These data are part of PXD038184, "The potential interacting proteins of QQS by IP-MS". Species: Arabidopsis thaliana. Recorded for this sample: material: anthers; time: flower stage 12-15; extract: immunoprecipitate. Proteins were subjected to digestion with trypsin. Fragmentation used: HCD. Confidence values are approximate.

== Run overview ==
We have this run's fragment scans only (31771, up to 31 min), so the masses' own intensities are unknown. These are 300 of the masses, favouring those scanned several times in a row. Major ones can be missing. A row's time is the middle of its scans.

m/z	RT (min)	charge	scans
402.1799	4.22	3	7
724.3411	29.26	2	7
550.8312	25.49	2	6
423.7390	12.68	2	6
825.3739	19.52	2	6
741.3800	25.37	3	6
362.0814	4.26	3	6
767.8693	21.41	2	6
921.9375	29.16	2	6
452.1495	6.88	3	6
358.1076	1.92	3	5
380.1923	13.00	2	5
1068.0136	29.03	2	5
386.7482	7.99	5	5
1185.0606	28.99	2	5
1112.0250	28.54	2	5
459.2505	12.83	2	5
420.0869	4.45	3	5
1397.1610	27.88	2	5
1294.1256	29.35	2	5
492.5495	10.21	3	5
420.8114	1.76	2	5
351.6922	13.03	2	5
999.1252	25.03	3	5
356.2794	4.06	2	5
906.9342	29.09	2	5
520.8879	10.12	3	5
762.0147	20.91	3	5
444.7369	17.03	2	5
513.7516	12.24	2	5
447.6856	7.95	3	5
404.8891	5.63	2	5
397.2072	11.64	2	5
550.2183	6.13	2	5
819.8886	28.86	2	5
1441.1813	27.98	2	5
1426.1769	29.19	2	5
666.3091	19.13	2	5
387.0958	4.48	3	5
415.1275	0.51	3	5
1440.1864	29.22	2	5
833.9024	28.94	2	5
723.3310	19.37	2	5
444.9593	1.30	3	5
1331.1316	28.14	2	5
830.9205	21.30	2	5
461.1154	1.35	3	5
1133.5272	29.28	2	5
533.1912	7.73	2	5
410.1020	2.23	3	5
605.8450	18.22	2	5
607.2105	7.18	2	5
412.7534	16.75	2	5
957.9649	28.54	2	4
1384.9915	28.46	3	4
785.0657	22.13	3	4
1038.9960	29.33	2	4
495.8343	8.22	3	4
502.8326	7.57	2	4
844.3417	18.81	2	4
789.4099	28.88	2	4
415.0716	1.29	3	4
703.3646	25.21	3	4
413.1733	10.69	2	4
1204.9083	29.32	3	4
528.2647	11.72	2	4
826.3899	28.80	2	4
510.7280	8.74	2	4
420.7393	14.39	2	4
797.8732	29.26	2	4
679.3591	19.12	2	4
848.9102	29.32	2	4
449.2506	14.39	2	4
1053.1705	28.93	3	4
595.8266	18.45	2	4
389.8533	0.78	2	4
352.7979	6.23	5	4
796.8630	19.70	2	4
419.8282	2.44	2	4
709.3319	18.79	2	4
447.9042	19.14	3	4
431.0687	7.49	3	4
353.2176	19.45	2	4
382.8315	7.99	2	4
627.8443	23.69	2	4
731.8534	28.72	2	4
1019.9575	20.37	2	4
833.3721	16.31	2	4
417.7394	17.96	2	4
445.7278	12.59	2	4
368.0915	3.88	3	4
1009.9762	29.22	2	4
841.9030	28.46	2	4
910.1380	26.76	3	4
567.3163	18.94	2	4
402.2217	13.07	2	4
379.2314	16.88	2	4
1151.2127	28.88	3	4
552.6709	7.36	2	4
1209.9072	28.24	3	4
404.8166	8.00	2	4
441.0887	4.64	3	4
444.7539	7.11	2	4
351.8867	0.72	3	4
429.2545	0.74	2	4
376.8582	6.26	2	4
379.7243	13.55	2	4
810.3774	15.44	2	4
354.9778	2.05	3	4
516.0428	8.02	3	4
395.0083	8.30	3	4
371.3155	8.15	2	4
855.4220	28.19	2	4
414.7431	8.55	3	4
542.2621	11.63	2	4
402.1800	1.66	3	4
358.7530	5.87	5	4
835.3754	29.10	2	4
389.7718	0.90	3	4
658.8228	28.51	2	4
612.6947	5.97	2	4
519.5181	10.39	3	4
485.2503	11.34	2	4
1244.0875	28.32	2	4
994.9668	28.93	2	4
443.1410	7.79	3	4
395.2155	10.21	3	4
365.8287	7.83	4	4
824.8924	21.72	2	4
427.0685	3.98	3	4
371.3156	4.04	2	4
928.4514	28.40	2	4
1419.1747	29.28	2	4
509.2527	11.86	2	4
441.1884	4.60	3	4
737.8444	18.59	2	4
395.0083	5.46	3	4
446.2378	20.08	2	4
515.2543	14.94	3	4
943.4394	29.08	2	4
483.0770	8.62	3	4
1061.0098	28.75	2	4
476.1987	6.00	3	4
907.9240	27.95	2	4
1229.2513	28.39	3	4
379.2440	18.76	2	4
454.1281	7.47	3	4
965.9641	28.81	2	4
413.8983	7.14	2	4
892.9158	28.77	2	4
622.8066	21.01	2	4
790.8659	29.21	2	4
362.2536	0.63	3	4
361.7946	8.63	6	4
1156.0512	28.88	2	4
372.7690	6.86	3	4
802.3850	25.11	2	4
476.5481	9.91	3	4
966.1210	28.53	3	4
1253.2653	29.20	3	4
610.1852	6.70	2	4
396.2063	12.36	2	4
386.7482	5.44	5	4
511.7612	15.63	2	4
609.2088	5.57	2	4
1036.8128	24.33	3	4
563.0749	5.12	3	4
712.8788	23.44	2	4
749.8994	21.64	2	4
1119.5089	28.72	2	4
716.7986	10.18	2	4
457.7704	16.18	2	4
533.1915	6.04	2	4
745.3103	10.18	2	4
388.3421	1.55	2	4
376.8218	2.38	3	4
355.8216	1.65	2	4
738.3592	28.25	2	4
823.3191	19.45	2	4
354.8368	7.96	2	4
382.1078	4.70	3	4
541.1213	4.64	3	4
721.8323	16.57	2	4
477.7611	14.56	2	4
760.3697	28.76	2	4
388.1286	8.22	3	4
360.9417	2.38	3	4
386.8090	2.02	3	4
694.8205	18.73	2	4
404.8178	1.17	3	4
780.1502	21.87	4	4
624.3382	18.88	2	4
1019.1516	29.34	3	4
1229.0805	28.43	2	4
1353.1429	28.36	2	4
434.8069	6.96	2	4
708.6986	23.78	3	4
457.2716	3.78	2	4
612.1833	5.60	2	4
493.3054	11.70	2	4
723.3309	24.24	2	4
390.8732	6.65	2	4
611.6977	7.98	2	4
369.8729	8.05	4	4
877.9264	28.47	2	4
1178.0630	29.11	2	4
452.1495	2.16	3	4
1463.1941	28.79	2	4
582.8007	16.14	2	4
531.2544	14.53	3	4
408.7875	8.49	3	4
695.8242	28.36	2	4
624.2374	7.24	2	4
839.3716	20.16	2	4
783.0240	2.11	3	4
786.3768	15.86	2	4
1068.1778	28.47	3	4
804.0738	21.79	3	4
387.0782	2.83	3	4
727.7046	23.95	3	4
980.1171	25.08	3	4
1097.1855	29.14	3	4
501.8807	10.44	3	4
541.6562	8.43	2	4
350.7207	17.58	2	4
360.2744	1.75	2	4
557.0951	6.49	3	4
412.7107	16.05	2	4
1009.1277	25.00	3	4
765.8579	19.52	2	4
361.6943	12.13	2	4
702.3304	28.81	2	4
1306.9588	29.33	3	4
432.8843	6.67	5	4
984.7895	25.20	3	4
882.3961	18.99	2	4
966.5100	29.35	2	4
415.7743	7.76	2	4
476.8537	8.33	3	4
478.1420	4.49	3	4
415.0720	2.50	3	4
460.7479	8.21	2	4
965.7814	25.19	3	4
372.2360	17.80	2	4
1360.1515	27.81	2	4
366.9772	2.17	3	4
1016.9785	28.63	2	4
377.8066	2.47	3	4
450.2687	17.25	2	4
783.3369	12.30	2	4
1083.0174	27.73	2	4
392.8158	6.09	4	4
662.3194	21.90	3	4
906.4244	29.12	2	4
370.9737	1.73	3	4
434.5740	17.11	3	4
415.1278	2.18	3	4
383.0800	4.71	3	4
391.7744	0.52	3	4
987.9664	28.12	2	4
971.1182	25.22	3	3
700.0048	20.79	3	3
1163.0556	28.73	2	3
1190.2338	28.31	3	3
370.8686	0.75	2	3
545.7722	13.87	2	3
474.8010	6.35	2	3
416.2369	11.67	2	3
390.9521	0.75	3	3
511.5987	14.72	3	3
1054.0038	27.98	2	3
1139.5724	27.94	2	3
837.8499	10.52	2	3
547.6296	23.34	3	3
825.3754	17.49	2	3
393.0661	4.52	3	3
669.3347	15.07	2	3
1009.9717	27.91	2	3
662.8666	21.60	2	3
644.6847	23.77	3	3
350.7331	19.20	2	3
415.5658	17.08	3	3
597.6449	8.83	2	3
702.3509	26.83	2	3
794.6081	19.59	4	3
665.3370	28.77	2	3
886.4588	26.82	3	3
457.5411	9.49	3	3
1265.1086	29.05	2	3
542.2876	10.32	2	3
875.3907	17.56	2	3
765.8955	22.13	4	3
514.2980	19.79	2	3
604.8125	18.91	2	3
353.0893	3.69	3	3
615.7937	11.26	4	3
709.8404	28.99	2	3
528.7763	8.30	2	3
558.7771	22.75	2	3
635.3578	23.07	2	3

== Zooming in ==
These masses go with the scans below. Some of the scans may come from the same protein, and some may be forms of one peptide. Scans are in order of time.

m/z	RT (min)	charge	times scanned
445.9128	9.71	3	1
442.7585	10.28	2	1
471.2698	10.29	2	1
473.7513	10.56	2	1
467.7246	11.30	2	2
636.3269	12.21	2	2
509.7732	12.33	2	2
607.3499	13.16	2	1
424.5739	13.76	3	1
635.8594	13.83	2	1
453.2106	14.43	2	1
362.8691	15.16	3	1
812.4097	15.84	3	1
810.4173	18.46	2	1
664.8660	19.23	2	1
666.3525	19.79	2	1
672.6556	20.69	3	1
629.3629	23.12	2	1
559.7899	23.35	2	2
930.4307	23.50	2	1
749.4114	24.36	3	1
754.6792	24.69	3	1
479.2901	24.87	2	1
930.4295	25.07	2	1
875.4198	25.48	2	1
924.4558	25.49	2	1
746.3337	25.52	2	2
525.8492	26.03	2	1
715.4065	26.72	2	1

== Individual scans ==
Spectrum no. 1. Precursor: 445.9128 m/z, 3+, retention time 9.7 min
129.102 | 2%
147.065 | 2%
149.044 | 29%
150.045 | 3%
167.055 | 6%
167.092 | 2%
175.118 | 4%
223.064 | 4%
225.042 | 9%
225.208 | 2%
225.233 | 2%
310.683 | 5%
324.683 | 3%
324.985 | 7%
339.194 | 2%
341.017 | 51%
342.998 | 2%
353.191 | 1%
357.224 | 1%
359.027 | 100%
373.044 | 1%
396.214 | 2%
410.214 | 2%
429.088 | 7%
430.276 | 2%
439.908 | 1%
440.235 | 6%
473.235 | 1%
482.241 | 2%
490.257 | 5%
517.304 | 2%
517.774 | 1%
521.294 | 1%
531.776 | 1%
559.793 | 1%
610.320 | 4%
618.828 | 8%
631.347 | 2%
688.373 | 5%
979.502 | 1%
Labelled peaks:
| m/z | ion |
|---|---|
| 175.12 | y1 |
| 324.68 | b5²⁺ |
| 353.19 | b6²⁺ |
| 357.22 | b3 |
| 410.21 | b7²⁺ |
| 430.28 | y4 |
| 439.91 | parent-H2O³⁺ |
| 440.24 | parent-NH3³⁺ |
| 473.24 | b9-H2O²⁺ |
| 482.24 | b9²⁺ |
| 490.26 | y9²⁺ |
| 517.30 | y5 |
| 531.78 | b10²⁺ |
| 559.79 | y10-NH3²⁺ |
| 610.32 | y11-NH3²⁺ |
| 618.83 | y11²⁺ |
| 631.35 | y6 |
| 688.37 | y7 |
| 979.50 | y9 |
Likeliest peptide: VTRPH[Carbamidomethyl]GNSGVVR
P(correct): 0.75
Also possible: something unlisted 0.25

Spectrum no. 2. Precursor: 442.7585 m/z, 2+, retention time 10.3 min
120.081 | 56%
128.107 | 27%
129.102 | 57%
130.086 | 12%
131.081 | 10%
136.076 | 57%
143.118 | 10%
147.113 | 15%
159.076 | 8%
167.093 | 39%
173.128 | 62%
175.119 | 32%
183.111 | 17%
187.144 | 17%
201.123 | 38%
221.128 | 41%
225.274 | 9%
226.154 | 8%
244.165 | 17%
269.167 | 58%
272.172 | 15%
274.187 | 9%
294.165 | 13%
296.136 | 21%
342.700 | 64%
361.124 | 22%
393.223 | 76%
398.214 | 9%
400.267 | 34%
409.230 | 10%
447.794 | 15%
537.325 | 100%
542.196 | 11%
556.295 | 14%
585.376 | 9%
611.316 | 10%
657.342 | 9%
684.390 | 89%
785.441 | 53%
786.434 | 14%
Labelled peaks:
| m/z | ion |
|---|---|
| 120.08 | F immonium |
| 129.10 | y1-H2O |
| 130.09 | y1-NH3 |
| 147.11 | y1 |
| 173.13 | a2 |
| 183.11 | b2-H2O |
| 201.12 | b2 |
| 226.15 | y2-H2O |
| 244.17 | y2 |
| 269.17 | y4²⁺ |
| 294.17 | internal HR |
| 342.70 | y5²⁺ |
| 393.22 | y6²⁺ |
| 400.27 | y3 |
| 537.33 | y4 |
| 684.39 | y5 |
| 785.44 | y6 |
Likeliest peptide: VTFHRPK
P(correct): 0.99

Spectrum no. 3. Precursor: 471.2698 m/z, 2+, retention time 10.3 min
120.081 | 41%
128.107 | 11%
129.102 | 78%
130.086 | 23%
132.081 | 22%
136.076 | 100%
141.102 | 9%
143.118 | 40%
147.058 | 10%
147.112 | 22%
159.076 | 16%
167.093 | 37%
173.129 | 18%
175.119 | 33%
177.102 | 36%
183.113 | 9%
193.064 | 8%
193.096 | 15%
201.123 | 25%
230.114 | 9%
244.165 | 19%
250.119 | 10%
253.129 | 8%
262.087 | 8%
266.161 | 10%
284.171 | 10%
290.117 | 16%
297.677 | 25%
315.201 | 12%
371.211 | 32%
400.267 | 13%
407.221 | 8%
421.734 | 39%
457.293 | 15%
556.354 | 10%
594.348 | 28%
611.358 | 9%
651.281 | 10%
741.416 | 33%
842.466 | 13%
Against scan 2, the neutral mass is about 57.02 Da heavier. The peaks in common include scan 2's b2, y1, y2 and y3. Shifted by that mass, divided by the ion's charge: that scan's y4 to 594.35, y4²⁺ to 297.68, y5 to 741.42, y5²⁺ to 371.21, y6 to 842.47.
Labelled peaks:
| m/z | ion |
|---|---|
| 120.08 | F immonium |
| 129.10 | y1-H2O |
| 130.09 | y1-NH3 |
| 147.11 | y1 |
| 173.13 | a2 |
| 183.11 | b2-H2O |
| 201.12 | b2 |
| 244.17 | y2 |
| 297.68 | y4²⁺ |
| 371.21 | y5²⁺ |
| 400.27 | y3 |
| 421.73 | y6²⁺ |
| 594.35 | y4 |
| 741.42 | y5 |
| 842.47 | y6 |
Likeliest peptide: VTFH[Carbamidomethyl]RPK
P(correct): 0.75
Also possible: something unlisted 0.25

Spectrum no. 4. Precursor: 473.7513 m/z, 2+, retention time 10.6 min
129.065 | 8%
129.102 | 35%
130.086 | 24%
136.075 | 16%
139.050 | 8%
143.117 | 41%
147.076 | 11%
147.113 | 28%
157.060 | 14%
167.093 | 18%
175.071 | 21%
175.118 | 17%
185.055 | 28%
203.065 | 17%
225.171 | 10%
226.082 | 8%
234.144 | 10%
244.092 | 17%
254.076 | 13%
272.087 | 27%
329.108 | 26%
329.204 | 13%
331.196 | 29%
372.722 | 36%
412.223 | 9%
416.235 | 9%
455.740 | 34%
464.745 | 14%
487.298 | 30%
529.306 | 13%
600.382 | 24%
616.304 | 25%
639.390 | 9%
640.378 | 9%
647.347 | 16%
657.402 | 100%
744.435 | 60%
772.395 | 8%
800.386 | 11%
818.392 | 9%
Labelled peaks:
| m/z | ion |
|---|---|
| 129.10 | y1-H2O |
| 130.09 | y1-NH3 |
| 147.11 | y1 |
| 175.07 | a2 |
| 185.06 | b2-H2O |
| 203.07 | b2 |
| 234.14 | y2 |
| 272.09 | b3-H2O |
| 329.11 | b4-H2O |
| 329.20 | y6²⁺ |
| 331.20 | y3 |
| 372.72 | y7²⁺ |
| 416.24 | y8²⁺ |
| 464.75 | parent-H2O²⁺ |
| 487.30 | y4 |
| 600.38 | y5 |
| 616.30 | b6 |
| 639.39 | y6-H2O |
| 640.38 | y6-NH3 |
| 657.40 | y6 |
| 744.44 | y7 |
| 772.40 | a8 |
| 800.39 | b8 |
Likeliest peptide: [Formyl]-SSSGLRPSK
P(correct): 0.90

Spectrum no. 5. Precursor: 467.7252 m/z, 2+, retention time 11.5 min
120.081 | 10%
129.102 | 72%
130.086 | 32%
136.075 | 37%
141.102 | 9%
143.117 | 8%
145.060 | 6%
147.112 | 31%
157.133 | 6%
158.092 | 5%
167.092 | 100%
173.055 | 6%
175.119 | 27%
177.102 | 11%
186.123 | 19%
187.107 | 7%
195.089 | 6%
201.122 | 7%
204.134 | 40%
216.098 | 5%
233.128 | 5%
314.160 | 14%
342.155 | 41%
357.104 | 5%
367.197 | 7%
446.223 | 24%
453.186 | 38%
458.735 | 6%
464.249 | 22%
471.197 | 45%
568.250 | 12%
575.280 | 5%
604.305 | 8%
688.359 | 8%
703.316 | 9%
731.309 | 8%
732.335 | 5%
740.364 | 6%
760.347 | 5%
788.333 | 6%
Labelled peaks:
| m/z | ion |
|---|---|
| 120.08 | F immonium |
| 129.10 | y1-H2O |
| 130.09 | y1-NH3 |
| 136.08 | Y immonium |
| 147.11 | y1 |
| 167.09 | a1 |
| 186.12 | y2-H2O |
| 187.11 | y2-NH3 |
| 204.13 | y2 |
| 314.16 | a2 |
| 342.16 | b2 |
| 367.20 | y3 |
| 453.19 | b3-H2O |
| 464.25 | y4 |
| 471.20 | b3 |
| 568.25 | b4 |
| 575.28 | y5-H2O |
| 703.32 | a5 |
| 731.31 | b5 |
| 740.36 | y6 |
| 788.33 | b6 |
Likeliest peptide: H[Carbamidomethyl]FEPYGK
P(correct): 0.50
Also possible: [Carbamidomethyl]-HFEPYGK 0.35

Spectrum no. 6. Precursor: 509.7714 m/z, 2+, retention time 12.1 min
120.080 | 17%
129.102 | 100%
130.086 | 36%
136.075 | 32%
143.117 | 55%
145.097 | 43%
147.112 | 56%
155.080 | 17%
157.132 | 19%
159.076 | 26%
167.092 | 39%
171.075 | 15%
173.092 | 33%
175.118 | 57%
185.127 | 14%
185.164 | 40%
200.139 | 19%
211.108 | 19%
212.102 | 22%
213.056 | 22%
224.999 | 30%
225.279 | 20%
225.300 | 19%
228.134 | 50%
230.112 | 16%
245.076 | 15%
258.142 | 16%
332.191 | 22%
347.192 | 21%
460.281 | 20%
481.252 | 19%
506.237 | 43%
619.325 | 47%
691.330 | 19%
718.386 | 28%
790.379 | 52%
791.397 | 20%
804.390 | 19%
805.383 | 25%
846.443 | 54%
Labelled peaks: -
Likeliest peptide: no confident match

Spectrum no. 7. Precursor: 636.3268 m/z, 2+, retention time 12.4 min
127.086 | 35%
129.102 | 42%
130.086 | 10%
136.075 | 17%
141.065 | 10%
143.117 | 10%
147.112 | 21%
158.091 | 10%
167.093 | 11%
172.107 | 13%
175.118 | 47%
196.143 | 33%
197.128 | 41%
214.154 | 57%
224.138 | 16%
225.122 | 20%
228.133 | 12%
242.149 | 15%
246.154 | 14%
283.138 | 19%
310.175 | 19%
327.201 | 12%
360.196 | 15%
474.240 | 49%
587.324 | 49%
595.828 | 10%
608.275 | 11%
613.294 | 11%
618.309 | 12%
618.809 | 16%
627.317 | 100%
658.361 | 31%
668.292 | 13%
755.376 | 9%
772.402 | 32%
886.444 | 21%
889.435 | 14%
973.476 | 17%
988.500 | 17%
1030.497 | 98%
Labelled peaks:
| m/z | ion |
|---|---|
| 158.09 | y1-NH3 |
| 175.12 | y1 |
| 214.15 | a2 |
| 224.14 | b2-H2O |
| 225.12 | b2-NH3 |
| 228.13 | internal LN |
| 242.15 | b2 |
| 246.15 | y2 |
| 360.20 | y3 |
| 474.24 | y4 |
| 587.32 | y5 |
| 627.32 | parent-H2O²⁺ |
| 658.36 | y6 |
| 668.29 | b7-NH3 |
| 755.38 | y7-NH3 |
| 772.40 | y7 |
| 886.44 | y8 |
| 973.48 | y9 |
| 1030.50 | y10 |
Likeliest peptide: QLGSNNALNNAR
P(correct): 0.99

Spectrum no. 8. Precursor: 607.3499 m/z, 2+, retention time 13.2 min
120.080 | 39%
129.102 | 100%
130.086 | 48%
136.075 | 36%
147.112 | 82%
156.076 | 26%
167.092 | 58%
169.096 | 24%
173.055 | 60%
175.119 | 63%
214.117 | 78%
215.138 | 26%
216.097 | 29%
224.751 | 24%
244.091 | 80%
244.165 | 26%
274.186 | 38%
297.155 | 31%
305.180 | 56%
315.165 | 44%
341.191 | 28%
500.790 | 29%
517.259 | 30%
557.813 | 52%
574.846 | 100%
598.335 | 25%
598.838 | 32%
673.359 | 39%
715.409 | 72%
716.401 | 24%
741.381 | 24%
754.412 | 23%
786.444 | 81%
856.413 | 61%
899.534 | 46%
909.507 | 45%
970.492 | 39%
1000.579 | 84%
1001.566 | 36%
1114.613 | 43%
Labelled peaks:
| m/z | ion |
|---|---|
| 129.10 | y1-H2O |
| 130.09 | y1-NH3 |
| 147.11 | y1 |
| 173.06 | internal DG |
| 214.12 | b2 |
| 215.14 | internal TL |
| 216.10 | internal NT |
| 297.16 | b3-H2O |
| 305.18 | y3 |
| 315.17 | b3 |
| 500.79 | y9²⁺ |
| 517.26 | y5 |
| 557.81 | y10²⁺ |
| 598.34 | parent-H2O²⁺ |
| 598.84 | parent-H2O²⁺ 13C |
| 673.36 | y6 |
| 786.44 | y7 |
| 899.53 | y8 |
| 909.51 | b8 |
| 1000.58 | y9 |
| 1114.61 | y10 |
Likeliest peptide: VNTLIRPDGTK
P(correct): 0.99

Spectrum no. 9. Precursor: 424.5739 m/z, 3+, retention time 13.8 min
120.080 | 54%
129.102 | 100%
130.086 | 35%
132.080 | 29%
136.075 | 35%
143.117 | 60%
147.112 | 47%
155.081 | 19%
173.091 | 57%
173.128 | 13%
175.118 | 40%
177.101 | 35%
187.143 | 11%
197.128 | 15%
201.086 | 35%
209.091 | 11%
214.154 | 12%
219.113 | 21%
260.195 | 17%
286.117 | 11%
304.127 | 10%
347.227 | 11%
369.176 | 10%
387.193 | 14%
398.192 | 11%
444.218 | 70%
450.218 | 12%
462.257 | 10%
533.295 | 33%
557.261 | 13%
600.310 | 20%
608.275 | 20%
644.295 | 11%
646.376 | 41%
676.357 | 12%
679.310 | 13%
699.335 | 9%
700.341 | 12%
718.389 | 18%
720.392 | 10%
Labelled peaks:
| m/z | ion |
|---|---|
| 129.10 | y1-H2O |
| 130.09 | y1-NH3 |
| 136.08 | Y immonium |
| 147.11 | y1 |
| 187.14 | y3²⁺ |
| 260.20 | y2 |
| 450.22 | b7²⁺ |
Likeliest peptide: NKLDHYQILK
P(correct): 0.90

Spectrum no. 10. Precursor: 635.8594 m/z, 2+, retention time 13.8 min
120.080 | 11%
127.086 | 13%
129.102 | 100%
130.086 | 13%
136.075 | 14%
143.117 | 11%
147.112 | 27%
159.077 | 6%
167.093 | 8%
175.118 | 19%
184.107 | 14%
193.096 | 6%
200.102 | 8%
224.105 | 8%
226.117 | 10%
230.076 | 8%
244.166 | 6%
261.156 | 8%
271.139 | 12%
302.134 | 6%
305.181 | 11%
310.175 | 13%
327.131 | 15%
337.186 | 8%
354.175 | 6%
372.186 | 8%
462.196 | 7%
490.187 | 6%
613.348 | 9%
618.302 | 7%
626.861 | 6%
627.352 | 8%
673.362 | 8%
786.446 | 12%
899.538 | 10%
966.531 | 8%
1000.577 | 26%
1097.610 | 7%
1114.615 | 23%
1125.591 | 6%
Against scan 8, this peptide measures about 57.02 Da heavier. Shared peaks include scan 8's y1, y3, y6, y7, y8, y9 and y10. Moved by the same mass: scan 8's b2 to 271.14, b3 to 372.19, b8 to 966.53.
Labelled peaks:
| m/z | ion |
|---|---|
| 129.10 | a1 |
| 130.09 | y1-NH3 |
| 147.11 | y1 |
| 159.08 | internal GT |
| 271.14 | b2 |
| 305.18 | y3 |
| 337.19 | y6²⁺ |
| 354.18 | b3-H2O |
| 372.19 | b3 |
| 627.35 | parent-NH3²⁺ |
| 673.36 | y6 |
| 786.45 | y7 |
| 899.54 | y8 |
| 966.53 | b8 |
| 1000.58 | y9 |
| 1114.62 | y10 |
Likeliest peptide: [Carbamidomethyl]-VNTLIRPDGTK
P(correct): 0.85
Also possible: something unlisted 0.15

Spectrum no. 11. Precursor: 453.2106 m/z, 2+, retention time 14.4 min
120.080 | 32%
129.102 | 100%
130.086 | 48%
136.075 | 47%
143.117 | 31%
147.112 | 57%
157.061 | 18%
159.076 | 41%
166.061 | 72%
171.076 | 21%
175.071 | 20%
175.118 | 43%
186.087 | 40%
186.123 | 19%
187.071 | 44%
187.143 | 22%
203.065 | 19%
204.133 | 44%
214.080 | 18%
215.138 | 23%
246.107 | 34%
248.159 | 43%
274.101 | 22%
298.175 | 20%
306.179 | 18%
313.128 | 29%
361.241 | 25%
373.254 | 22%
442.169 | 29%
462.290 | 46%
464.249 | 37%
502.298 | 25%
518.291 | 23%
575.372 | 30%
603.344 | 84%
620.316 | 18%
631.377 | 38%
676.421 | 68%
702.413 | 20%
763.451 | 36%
Labelled peaks:
| m/z | ion |
|---|---|
| 120.08 | F immonium |
| 129.10 | y1-H2O |
| 130.09 | y1-NH3 |
| 136.08 | Y immonium |
| 147.11 | y1 |
| 166.06 | b1 |
| 186.12 | y2-H2O |
| 204.13 | y2 |
| 313.13 | b2 |
| 442.17 | b3 |
| 464.25 | y4 |
Likeliest peptide: [Formyl]-HFEPYGK
P(correct): 0.90

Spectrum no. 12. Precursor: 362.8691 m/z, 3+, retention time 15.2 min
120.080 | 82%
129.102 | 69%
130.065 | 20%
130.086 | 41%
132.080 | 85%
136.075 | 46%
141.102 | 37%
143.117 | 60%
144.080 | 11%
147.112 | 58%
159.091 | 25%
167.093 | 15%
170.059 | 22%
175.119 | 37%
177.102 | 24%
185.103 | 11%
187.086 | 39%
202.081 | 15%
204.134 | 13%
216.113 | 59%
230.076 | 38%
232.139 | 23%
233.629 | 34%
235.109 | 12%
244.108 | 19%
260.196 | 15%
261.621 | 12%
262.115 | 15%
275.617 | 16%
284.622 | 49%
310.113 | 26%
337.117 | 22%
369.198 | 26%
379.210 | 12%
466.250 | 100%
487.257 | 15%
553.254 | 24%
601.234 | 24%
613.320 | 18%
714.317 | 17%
Labelled peaks:
| m/z | ion |
|---|---|
| 129.10 | y1-H2O |
| 130.09 | y1-NH3 |
| 136.08 | Y immonium |
| 147.11 | y1 |
| 260.20 | y2 |
| 487.26 | y7²⁺ |
| 714.32 | b5 |
Likeliest peptide: LDH[Carbamidomethyl]YQILK
P(correct): 0.45
Also possible: LD[Carbamidomethyl]HYQILK 0.20; something unlisted 0.35

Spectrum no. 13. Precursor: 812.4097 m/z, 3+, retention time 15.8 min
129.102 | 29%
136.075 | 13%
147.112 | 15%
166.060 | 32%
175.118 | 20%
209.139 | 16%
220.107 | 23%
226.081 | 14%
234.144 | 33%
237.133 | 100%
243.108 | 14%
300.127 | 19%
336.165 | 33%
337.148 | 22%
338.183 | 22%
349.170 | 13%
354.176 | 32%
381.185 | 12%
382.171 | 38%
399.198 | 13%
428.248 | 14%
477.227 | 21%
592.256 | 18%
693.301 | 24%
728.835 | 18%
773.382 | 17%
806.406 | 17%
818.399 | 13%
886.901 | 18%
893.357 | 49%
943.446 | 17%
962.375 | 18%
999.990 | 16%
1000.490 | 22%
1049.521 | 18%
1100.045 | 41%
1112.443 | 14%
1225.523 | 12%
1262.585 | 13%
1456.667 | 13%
Labelled peaks:
| m/z | ion |
|---|---|
| 175.12 | y1 |
| 209.14 | a2 |
| 237.13 | b2 |
| 338.18 | b3 |
| 728.84 | y12²⁺ |
| 806.41 | parent-H2O³⁺ |
| 818.40 | y7 |
| 886.90 | y15²⁺ |
| 943.45 | y16²⁺ |
| 999.99 | y17²⁺ |
| 1000.49 | y17²⁺ 13C |
| 1049.52 | y18²⁺ |
| 1100.05 | y19²⁺ |
| 1262.59 | y11 |
| 1456.67 | y12 |
Likeliest peptide: VHTVLISTQH[Carbamidomethyl]DETVTNDEIAR
P(correct): 0.40
Also possible: something unlisted 0.60

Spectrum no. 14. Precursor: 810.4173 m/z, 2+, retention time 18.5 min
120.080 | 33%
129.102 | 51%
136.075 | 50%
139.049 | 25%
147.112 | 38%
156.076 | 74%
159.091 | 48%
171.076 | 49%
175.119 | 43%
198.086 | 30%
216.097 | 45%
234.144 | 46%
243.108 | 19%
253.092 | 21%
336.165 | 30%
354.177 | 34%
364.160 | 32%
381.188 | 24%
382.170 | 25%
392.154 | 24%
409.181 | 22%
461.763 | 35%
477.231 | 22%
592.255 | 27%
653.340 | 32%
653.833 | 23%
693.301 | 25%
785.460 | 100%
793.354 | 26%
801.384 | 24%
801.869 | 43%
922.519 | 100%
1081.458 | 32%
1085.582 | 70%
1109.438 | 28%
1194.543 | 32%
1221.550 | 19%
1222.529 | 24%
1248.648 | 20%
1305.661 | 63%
Labelled peaks:
| m/z | ion |
|---|---|
| 136.08 | Y immonium |
| 175.12 | y1 |
| 198.09 | b3-H2O |
| 216.10 | b3 |
| 354.18 | b5-H2O |
| 409.18 | b8-H2O²⁺ |
| 461.76 | y8²⁺ |
| 653.34 | y11²⁺ |
| 785.46 | y7 |
| 922.52 | y8 |
| 1085.58 | y9 |
| 1248.65 | y10 |
| 1305.66 | y11 |
Likeliest peptide: GASVGYYHGNLNVLR
P(correct): 0.99

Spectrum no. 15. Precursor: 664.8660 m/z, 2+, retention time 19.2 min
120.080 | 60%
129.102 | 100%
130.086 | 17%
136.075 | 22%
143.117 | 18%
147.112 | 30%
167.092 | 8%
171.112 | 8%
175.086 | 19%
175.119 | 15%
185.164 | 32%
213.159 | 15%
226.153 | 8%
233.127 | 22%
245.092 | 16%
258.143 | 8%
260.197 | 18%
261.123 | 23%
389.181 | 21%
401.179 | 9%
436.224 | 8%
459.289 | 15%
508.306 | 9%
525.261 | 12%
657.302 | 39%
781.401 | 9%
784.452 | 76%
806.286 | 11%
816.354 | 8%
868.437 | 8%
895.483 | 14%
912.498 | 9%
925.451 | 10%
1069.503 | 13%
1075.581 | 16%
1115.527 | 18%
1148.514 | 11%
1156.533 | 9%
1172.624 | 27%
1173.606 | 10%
Labelled peaks:
| m/z | ion |
|---|---|
| 129.10 | a1 |
| 130.09 | y1-NH3 |
| 136.08 | Y immonium |
| 147.11 | y1 |
| 226.15 | a2 |
| 233.13 | internal PY-CO |
| 260.20 | y2 |
| 261.12 | internal PY |
| 389.18 | internal PYQ |
| 459.29 | y4 |
| 525.26 | internal PIDAQ |
| 784.45 | y7 |
| 895.48 | y8-NH3 |
| 912.50 | y8 |
| 1075.58 | y9 |
| 1172.62 | y10 |
Likeliest peptide: [Carbamidomethyl]-VPYQPIDAQLK
P(correct): 0.90

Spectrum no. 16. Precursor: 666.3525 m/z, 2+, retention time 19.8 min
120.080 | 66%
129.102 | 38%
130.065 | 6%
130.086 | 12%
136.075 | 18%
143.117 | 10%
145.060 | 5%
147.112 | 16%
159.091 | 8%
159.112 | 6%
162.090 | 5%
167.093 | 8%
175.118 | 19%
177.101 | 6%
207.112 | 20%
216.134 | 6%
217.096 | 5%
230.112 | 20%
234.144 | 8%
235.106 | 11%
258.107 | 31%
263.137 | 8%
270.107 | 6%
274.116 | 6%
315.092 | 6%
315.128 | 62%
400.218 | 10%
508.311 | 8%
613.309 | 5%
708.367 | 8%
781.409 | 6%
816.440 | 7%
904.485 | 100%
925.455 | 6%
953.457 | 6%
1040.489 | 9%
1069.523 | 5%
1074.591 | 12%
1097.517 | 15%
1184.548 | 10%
Labelled peaks:
| m/z | ion |
|---|---|
| 136.08 | Y immonium |
| 175.12 | y1 |
| 230.11 | a2 |
| 258.11 | b2 |
| 315.13 | b3 |
| 708.37 | y6 |
| 904.49 | y8 |
| 1074.59 | y10 |
Likeliest peptide: [Carbamidomethyl]-AEGIPVSPYSVR
P(correct): 0.25
Also possible: AE[Carbamidomethyl]GIPVSPYSVR 0.10; something unlisted 0.65

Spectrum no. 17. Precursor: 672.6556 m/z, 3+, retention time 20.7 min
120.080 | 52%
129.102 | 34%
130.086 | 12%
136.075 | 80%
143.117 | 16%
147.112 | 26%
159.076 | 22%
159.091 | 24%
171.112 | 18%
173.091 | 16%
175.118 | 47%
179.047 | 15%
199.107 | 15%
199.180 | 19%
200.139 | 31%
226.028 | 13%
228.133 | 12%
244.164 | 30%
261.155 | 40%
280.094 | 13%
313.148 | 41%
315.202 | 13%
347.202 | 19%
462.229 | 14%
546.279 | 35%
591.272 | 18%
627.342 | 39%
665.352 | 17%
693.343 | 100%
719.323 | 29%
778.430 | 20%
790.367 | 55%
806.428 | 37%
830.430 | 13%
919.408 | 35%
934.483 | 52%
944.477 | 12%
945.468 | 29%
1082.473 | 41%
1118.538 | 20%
Labelled peaks:
| m/z | ion |
|---|---|
| 120.08 | F immonium |
| 136.08 | Y immonium |
| 173.09 | internal AT |
| 175.12 | y1 |
| 347.20 | y3 |
| 462.23 | y4 |
| 546.28 | b4 |
| 591.27 | y5 |
| 665.35 | a5 |
| 693.34 | b5 |
| 719.32 | y6 |
| 778.43 | a6 |
| 790.37 | y7 |
| 806.43 | b6 |
| 919.41 | y8 |
| 934.48 | b7 |
| 1082.47 | y9 |
Likeliest peptide: [Carbamidomethyl]-RNFAFIQYEAQEDATR
P(correct): 0.65
Also possible: something unlisted 0.35

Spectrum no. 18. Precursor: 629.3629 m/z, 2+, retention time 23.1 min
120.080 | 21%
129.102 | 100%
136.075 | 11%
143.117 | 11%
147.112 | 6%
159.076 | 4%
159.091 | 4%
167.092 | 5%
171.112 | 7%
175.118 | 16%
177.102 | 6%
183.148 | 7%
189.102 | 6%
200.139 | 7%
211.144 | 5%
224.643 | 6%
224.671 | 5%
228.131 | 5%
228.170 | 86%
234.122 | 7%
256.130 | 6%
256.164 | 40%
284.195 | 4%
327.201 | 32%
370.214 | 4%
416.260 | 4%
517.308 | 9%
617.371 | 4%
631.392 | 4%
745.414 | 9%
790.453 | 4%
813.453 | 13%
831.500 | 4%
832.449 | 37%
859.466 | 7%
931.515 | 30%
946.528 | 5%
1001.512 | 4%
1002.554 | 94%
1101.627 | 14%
Labelled peaks:
| m/z | ion |
|---|---|
| 129.10 | a1 |
| 143.12 | internal VA-CO |
| 159.08 | internal TG |
| 171.11 | internal VA |
| 175.12 | y1 |
| 228.17 | a2 |
| 256.16 | b2 |
| 327.20 | b3 |
| 416.26 | y4 |
| 517.31 | y5 |
| 745.41 | y7 |
| 832.45 | y8 |
| 931.52 | y9 |
| 1002.55 | y10 |
| 1101.63 | y11 |
Likeliest peptide: [Carbamidomethyl]-VVAVSDITGAIR
P(correct): 0.75
Also possible: something unlisted 0.25

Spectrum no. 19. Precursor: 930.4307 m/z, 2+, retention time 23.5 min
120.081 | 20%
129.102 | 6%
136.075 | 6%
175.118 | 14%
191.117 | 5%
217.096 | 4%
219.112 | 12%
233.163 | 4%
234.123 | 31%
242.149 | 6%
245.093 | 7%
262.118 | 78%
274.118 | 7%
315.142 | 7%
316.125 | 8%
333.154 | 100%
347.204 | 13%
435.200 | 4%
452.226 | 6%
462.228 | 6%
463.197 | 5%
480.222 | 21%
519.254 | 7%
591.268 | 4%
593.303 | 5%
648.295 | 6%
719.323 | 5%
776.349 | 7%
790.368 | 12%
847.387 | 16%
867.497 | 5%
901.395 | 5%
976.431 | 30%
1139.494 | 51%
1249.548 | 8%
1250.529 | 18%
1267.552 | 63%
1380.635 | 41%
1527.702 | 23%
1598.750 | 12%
Labelled peaks:
| m/z | ion |
|---|---|
| 120.08 | F immonium |
| 136.08 | Y immonium |
| 175.12 | y1 |
| 191.12 | internal FA-CO |
| 219.11 | internal FA |
| 234.12 | a2 |
| 242.15 | internal IQ |
| 245.09 | b2-NH3 |
| 262.12 | b2 |
| 315.14 | b3-H2O |
| 316.13 | b3-NH3 |
| 333.15 | b3 |
| 347.20 | y3 |
| 452.23 | a4 |
| 462.23 | y4 |
| 463.20 | b4-NH3 |
| 480.22 | b4 |
| 593.30 | b5 |
| 648.30 | y5 |
| 776.35 | y6 |
| 847.39 | y7 |
| 976.43 | y8 |
| 1139.49 | y9 |
| 1249.55 | y10-H2O |
| 1250.53 | y10-NH3 |
| 1267.55 | y10 |
| 1380.64 | y11 |
| 1527.70 | y12 |
| 1598.75 | y13 |
Likeliest peptide: NFAFIQYEAQE[Carbamidomethyl]DATR
P(correct): 0.35
Also possible: NFAFIQYEAQED[Carbamidomethyl]ATR 0.25; NFAFIQYE[Carbamidomethyl]AQEDATR 0.10; something unlisted 0.30

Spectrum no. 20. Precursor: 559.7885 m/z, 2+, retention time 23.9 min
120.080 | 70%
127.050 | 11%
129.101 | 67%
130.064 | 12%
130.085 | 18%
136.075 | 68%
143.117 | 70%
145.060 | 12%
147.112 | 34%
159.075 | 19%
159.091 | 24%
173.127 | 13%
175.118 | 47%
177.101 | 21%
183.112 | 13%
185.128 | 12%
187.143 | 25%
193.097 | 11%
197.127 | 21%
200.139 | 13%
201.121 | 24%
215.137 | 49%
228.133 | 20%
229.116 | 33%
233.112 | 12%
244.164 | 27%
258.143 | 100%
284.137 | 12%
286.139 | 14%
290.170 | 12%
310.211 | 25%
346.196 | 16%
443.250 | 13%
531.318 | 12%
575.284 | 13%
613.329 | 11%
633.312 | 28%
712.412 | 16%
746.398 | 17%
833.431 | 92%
Labelled peaks:
| m/z | ion |
|---|---|
| 145.06 | a1 |
| 175.12 | y1 |
| 258.14 | a2 |
| 286.14 | b2 |
| 443.25 | internal LSEL |
| 633.31 | y5 |
| 746.40 | y6 |
| 833.43 | y7 |
Likeliest peptide: D[Carbamidomethyl]LSLSELER
P(correct): 0.40
Also possible: [Carbamidomethyl]-DLSLSELER 0.25; something unlisted 0.35

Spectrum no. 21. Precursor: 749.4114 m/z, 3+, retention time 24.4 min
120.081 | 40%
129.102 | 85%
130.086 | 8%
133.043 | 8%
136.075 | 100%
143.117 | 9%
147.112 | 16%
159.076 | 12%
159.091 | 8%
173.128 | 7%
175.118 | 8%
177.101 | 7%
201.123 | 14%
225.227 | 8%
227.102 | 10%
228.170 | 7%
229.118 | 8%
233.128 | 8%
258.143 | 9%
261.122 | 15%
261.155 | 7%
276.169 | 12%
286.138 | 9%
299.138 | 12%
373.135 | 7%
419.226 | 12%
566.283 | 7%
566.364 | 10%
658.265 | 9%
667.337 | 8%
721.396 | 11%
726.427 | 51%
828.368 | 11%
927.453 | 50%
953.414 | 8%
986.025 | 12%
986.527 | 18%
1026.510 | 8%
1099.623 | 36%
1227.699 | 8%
Labelled peaks:
| m/z | ion |
|---|---|
| 120.08 | F immonium |
| 136.08 | Y immonium |
| 175.12 | y1 |
| 276.17 | b2 |
| 726.43 | y6 |
| 986.03 | y17²⁺ |
| 986.53 | y17²⁺ 13C |
| 1099.62 | y9 |
Likeliest peptide: FKLEDSAEVKPYIPLLNNR
P(correct): 0.90

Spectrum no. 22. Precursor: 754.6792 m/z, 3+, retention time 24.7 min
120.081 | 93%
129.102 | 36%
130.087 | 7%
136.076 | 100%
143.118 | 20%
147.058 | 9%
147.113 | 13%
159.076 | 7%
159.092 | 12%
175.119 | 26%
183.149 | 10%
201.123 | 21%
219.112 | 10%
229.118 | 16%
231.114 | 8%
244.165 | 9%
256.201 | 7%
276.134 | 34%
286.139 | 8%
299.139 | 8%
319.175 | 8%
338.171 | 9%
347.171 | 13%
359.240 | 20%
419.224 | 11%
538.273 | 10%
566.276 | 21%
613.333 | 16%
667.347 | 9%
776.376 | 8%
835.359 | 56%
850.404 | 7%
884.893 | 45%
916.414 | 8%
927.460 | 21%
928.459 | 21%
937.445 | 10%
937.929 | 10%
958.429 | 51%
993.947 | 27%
Labelled peaks:
| m/z | ion |
|---|---|
| 120.08 | F immonium |
| 136.08 | Y immonium |
| 175.12 | y1 |
| 219.11 | internal FA |
| 276.13 | b3 |
| 319.18 | a4 |
| 347.17 | b4 |
| 359.24 | y3 |
| 566.28 | y9²⁺ |
| 835.36 | y13²⁺ |
| 884.89 | y14²⁺ |
| 958.43 | y15²⁺ |
| 993.95 | y16²⁺ |
Likeliest peptide: AGFAFVYMEDERD[Carbamidomethyl]AEDAIR
P(correct): 0.10
Also possible: AGFAFVYMEDE[Carbamidomethyl]RDAEDAIR 0.10; AGFAFVYMEDERDAED[Carbamidomethyl]AIR 0.10; AGFAFVYMEDERDAE[Carbamidomethyl]DAIR 0.10; something unlisted 0.60

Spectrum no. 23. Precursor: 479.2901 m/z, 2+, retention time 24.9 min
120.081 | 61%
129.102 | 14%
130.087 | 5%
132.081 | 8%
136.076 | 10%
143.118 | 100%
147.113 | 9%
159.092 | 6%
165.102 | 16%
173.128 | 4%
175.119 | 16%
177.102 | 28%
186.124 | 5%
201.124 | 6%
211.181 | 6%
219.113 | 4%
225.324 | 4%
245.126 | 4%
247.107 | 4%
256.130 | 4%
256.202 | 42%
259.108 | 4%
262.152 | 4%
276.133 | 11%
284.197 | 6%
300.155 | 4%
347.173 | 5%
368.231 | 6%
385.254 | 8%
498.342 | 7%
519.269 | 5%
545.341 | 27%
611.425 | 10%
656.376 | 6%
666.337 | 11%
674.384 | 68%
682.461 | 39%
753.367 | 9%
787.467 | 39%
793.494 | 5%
Labelled peaks:
| m/z | ion |
|---|---|
| 143.12 | a1 |
| 173.13 | internal LS-CO |
| 175.12 | y1 |
| 201.12 | internal LS |
| 245.13 | y2-NH3 |
| 256.20 | a2 |
| 262.15 | y2 |
| 284.20 | b2 |
| 300.16 | internal LEG |
| 545.34 | y5 |
| 656.38 | y6-H2O |
| 674.38 | y6 |
| 787.47 | y7 |
Likeliest peptide: [Carbamidomethyl]-ILEGLLSR
P(correct): 0.85
Also possible: something unlisted 0.15

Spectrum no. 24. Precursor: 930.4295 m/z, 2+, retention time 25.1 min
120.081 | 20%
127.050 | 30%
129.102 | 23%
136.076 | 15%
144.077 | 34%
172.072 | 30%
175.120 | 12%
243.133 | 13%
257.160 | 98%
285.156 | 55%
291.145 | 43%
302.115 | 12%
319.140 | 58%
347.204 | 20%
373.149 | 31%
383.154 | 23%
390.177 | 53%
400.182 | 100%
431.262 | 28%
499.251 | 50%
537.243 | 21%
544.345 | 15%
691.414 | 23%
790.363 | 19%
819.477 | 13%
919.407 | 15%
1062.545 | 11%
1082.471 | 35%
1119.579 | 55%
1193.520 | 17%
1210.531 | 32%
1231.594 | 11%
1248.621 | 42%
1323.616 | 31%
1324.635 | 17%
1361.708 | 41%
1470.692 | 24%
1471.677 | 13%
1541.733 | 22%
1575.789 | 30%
Labelled peaks:
| m/z | ion |
|---|---|
| 120.08 | F immonium |
| 136.08 | Y immonium |
| 144.08 | a1 |
| 172.07 | b1 |
| 175.12 | y1 |
| 291.15 | a2 |
| 302.12 | b2-NH3 |
| 319.14 | b2 |
| 347.20 | y3 |
| 373.15 | b3-NH3 |
| 390.18 | b3 |
| 537.24 | b4 |
| 790.36 | y7 |
| 919.41 | y8 |
| 1082.47 | y9 |
| 1193.52 | y10-NH3 |
| 1210.53 | y10 |
| 1323.62 | y11 |
| 1470.69 | y12 |
| 1541.73 | y13 |
Likeliest peptide: [Carbamidomethyl]-NFAFIQYEAQEDATR
P(correct): 0.80
Also possible: something unlisted 0.20

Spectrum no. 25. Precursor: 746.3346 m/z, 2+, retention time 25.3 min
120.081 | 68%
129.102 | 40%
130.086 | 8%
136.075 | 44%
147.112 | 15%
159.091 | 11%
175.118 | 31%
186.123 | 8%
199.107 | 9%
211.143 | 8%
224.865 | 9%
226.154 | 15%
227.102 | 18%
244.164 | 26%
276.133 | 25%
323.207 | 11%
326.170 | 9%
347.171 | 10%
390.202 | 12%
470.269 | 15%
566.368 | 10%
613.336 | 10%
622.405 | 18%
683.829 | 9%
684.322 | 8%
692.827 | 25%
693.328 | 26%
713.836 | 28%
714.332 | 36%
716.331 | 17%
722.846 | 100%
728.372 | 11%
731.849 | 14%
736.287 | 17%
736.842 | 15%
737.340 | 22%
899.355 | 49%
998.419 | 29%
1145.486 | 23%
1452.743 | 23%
Labelled peaks:
| m/z | ion |
|---|---|
| 120.08 | F immonium |
| 136.08 | Y immonium |
| 175.12 | y1 |
| 276.13 | b3 |
| 347.17 | b4 |
| 736.29 | y5 |
| 899.36 | y6 |
| 998.42 | y7 |
| 1145.49 | y8 |
Likeliest peptide: AGFAFVYMED[Carbamidomethyl]ER
P(correct): 0.25
Also possible: AGFAFVYMEDE[Carbamidomethyl]R 0.20; AGFAFVYME[Carbamidomethyl]DER 0.20; AGFAFVYM[Carbamidomethyl]EDER 0.05; something unlisted 0.30

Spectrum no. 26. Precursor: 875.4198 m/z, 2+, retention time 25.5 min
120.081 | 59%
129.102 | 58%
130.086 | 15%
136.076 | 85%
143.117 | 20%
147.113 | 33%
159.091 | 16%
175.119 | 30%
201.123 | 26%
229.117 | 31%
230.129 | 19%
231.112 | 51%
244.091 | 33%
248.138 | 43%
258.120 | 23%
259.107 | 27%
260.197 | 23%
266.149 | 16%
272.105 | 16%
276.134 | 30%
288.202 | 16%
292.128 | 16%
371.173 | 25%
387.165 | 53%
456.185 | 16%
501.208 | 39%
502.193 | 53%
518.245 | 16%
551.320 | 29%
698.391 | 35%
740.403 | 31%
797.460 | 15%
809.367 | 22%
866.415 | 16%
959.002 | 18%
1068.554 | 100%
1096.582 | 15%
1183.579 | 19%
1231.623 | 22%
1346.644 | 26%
Labelled peaks:
| m/z | ion |
|---|---|
| 120.08 | F immonium |
| 129.10 | y1-H2O |
| 130.09 | y1-NH3 |
| 136.08 | Y immonium |
| 147.11 | y1 |
| 244.09 | internal QD |
| 248.14 | a2 |
| 258.12 | b2-H2O |
| 259.11 | b2-NH3 |
| 260.20 | y2 |
| 272.11 | internal PC[Propionamide] |
| 276.13 | b2 |
| 292.13 | internal YQ |
| 371.17 | internal PC[Propionamide]V |
| 387.17 | b3-NH3 |
| 501.21 | b4-H2O |
| 502.19 | b4-NH3 |
| 518.25 | internal PC[Propionamide]VF |
| 551.32 | y4 |
| 698.39 | y5 |
| 797.46 | y6 |
| 809.37 | internal PC[Propionamide]VFYQ |
| 866.42 | parent-H2O²⁺ |
| 1068.55 | y8 |
| 1231.62 | y9 |
| 1346.64 | y10 |
Likeliest peptide: QFQDYPC[Propionamide]VFYQIK
P(correct): 0.75
Also possible: something unlisted 0.25

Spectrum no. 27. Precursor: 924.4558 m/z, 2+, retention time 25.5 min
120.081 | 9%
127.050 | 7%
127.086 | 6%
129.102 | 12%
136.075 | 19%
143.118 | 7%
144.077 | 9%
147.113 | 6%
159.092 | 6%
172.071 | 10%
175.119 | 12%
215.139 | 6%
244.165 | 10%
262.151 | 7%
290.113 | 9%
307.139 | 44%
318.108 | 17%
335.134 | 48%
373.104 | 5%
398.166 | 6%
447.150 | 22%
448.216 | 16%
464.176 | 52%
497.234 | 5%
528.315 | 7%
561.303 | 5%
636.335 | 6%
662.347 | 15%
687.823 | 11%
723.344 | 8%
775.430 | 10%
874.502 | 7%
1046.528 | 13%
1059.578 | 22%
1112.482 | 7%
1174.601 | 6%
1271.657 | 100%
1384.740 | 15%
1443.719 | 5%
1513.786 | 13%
Labelled peaks:
| m/z | ion |
|---|---|
| 136.08 | Y immonium |
| 144.08 | a1 |
| 172.07 | b1 |
| 175.12 | y1 |
| 215.14 | internal IT |
| 307.14 | a2 |
| 318.11 | b2-NH3 |
| 335.13 | b2 |
| 398.17 | internal PDGQ |
| 447.15 | b3-NH3 |
| 448.22 | y4 |
| 464.18 | b3 |
| 497.23 | internal PDGQV |
| 561.30 | y5 |
| 636.34 | y12²⁺ |
| 662.35 | y6 |
| 775.43 | y7 |
| 874.50 | y8 |
| 1059.58 | y10 |
| 1174.60 | y11 |
| 1271.66 | y12 |
| 1384.74 | y13 |
| 1513.79 | y14 |
Likeliest peptide: [Carbamidomethyl]-NYELPDGQVITIGSER
P(correct): 0.80
Also possible: something unlisted 0.20

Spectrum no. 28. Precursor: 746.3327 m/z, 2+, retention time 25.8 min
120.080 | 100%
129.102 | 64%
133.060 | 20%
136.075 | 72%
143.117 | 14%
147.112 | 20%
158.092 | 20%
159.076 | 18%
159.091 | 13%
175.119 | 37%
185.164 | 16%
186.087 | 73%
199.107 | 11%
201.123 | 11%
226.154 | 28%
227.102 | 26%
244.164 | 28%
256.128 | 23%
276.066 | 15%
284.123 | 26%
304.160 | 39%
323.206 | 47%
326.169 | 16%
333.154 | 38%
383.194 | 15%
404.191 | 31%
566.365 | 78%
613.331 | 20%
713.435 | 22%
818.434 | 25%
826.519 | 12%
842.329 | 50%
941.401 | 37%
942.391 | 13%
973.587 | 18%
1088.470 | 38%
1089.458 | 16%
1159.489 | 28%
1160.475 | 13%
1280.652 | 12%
Labelled peaks:
| m/z | ion |
|---|---|
| 120.08 | F immonium |
| 136.08 | Y immonium |
| 158.09 | a2 |
| 175.12 | y1 |
| 186.09 | b2 |
| 304.16 | y2 |
| 333.15 | b3 |
| 404.19 | b4 |
| 842.33 | y6 |
| 941.40 | y7 |
| 1088.47 | y8 |
| 1159.49 | y9 |
Likeliest peptide: QGFAFVYMEDER
P(correct): 0.99

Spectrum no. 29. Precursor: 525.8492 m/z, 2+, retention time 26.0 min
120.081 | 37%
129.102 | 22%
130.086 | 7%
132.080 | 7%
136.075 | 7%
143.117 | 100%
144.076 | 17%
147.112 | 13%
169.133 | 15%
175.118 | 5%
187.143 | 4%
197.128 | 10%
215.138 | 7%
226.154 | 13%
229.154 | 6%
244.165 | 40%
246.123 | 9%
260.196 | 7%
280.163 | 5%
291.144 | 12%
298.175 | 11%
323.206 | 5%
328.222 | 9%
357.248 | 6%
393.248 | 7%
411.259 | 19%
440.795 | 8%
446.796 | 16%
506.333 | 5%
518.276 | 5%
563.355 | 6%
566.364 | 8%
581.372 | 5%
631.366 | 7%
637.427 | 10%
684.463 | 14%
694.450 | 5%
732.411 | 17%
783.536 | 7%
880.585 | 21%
Labelled peaks:
| m/z | ion |
|---|---|
| 129.10 | y1-H2O |
| 130.09 | y1-NH3 |
| 143.12 | a1 |
| 147.11 | y1 |
| 169.13 | internal PV-CO |
| 187.14 | internal TI-CO |
| 197.13 | internal PV |
| 215.14 | internal TI |
| 226.15 | y2-H2O |
| 244.17 | y2 |
| 280.16 | internal PVT-H2O |
| 298.18 | internal PVT |
| 328.22 | internal TII |
| 357.25 | y3 |
| 411.26 | internal PVTI |
| 440.80 | y8²⁺ |
| 563.36 | b5-H2O |
| 637.43 | internal PVTIII |
| 684.46 | y6 |
| 694.45 | b6 |
| 783.54 | y7 |
| 880.59 | y8 |
Likeliest peptide: [Carbamidomethyl]-IPVTIIIPK
P(correct): 0.90

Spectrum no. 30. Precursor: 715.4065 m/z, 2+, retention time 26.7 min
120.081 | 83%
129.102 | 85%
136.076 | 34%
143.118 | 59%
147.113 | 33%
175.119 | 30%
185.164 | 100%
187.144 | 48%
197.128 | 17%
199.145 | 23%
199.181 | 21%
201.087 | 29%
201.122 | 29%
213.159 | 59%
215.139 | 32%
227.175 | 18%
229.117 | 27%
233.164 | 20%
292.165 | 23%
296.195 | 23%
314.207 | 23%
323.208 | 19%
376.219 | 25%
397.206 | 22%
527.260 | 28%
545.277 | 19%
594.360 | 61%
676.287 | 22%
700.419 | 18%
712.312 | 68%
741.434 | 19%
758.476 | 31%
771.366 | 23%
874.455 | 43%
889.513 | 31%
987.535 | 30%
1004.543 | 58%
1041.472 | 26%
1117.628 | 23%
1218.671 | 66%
Labelled peaks:
| m/z | ion |
|---|---|
| 175.12 | y1 |
| 199.15 | b2 |
| 700.42 | y6 |
| 874.46 | y7 |
| 987.54 | y8 |
Likeliest peptide: VVMLLC[Propionamide]ALNNIR
P(correct): 0.40
Also possible: something unlisted 0.60

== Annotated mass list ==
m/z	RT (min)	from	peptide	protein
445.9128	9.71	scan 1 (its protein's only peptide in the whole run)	VTRPH[Carbamidomethyl]GNSGVVR (uncertain)	RPL35AA (or a close relative), if the peptide is right (rests on one peptide)
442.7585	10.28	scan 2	VTFHRPK	RPL23AA (or a close relative)
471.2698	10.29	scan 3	VTFH[Carbamidomethyl]RPK (uncertain)	RPL23AA (or a close relative), if the peptide is right
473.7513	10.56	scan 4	[Formyl]-SSSGLRPSK	RS41
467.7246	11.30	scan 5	H[Carbamidomethyl]FEPYGK (site uncertain)	RS41 (or a close relative)
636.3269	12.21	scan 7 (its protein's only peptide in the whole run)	QLGSNNALNNAR	rps5 (rests on one peptide)
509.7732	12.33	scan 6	no label	-
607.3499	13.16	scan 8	VNTLIRPDGTK	RPL23AA (or a close relative)
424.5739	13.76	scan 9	NKLDHYQILK	RPL23AA (or a close relative)
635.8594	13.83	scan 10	[Carbamidomethyl]-VNTLIRPDGTK	RPL23AA (or a close relative)
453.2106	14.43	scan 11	[Formyl]-HFEPYGK	RS41 (or a close relative)
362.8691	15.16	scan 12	LDH[Carbamidomethyl]YQILK (only a guess)	RPL23AA (or a close relative), if the peptide is right
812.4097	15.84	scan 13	VHTVLISTQH[Carbamidomethyl]DETVTNDEIAR (only a guess)	SAM2 (or a close relative), if the peptide is right
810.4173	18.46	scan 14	GASVGYYHGNLNVLR	LACS1
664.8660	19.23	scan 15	[Carbamidomethyl]-VPYQPIDAQLK	TPP2
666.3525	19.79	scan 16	[Carbamidomethyl]-AEGIPVSPYSVR (only a guess)	TPP2, if the peptide is right
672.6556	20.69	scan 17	[Carbamidomethyl]-RNFAFIQYEAQEDATR (uncertain)	RS41 (or a close relative), if the peptide is right
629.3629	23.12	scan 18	[Carbamidomethyl]-VVAVSDITGAIR (uncertain)	GDH2, if the peptide is right
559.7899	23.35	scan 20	D[Carbamidomethyl]LSLSELER (only a guess)	GDH2, if the peptide is right
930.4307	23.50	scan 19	NFAFIQYEAQE[Carbamidomethyl]DATR (only a guess)	RS41 (or a close relative), if the peptide is right
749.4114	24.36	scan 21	FKLEDSAEVKPYIPLLNNR	TPP2
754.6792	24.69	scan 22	AGFAFVYMEDERD[Carbamidomethyl]AEDAIR (only a guess)	RS41 (or a close relative), if the peptide is right
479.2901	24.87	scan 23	[Carbamidomethyl]-ILEGLLSR	TPP2
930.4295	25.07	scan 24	[Carbamidomethyl]-NFAFIQYEAQEDATR (uncertain)	RS41 (or a close relative), if the peptide is right
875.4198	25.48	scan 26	QFQDYPC[Propionamide]VFYQIK (uncertain)	TPP2, if the peptide is right
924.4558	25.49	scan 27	[Carbamidomethyl]-NYELPDGQVITIGSER (uncertain)	ACT1, if the peptide is right
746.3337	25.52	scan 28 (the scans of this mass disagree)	QGFAFVYMEDER	a variant or close relative of RS41
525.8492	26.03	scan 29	[Carbamidomethyl]-IPVTIIIPK	TPP2
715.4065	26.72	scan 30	VVMLLC[Propionamide]ALNNIR (only a guess)	At4g26870, if the peptide is right

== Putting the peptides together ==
- Scans 2, 8, 9 and 10: 3 peptides of Large ribosomal subunit protein uL23z (RPL23AA, Q8LD46). These scans cover residues 42-48, 67-76 and 122-132 of its 154 residues. Each could also come from a close relative. Scans 3 and 12 may belong here too.
- Scans 4, 5, 11 and 28: 3 peptides of Serine/arginine-rich splicing factor RS41 (RS41, P92966) or of its close relatives. Scans 17, 19, 22, 24 and 25 may belong here too.
- Scans 15, 21, 23 and 29: 4 peptides of Tripeptidyl-peptidase 2 (TPP2, F4JVN6). These scans cover residues 748-756, 915-925, 949-967 and 1191-1198 of its 1380 residues. Scans 16 and 26 may belong here too.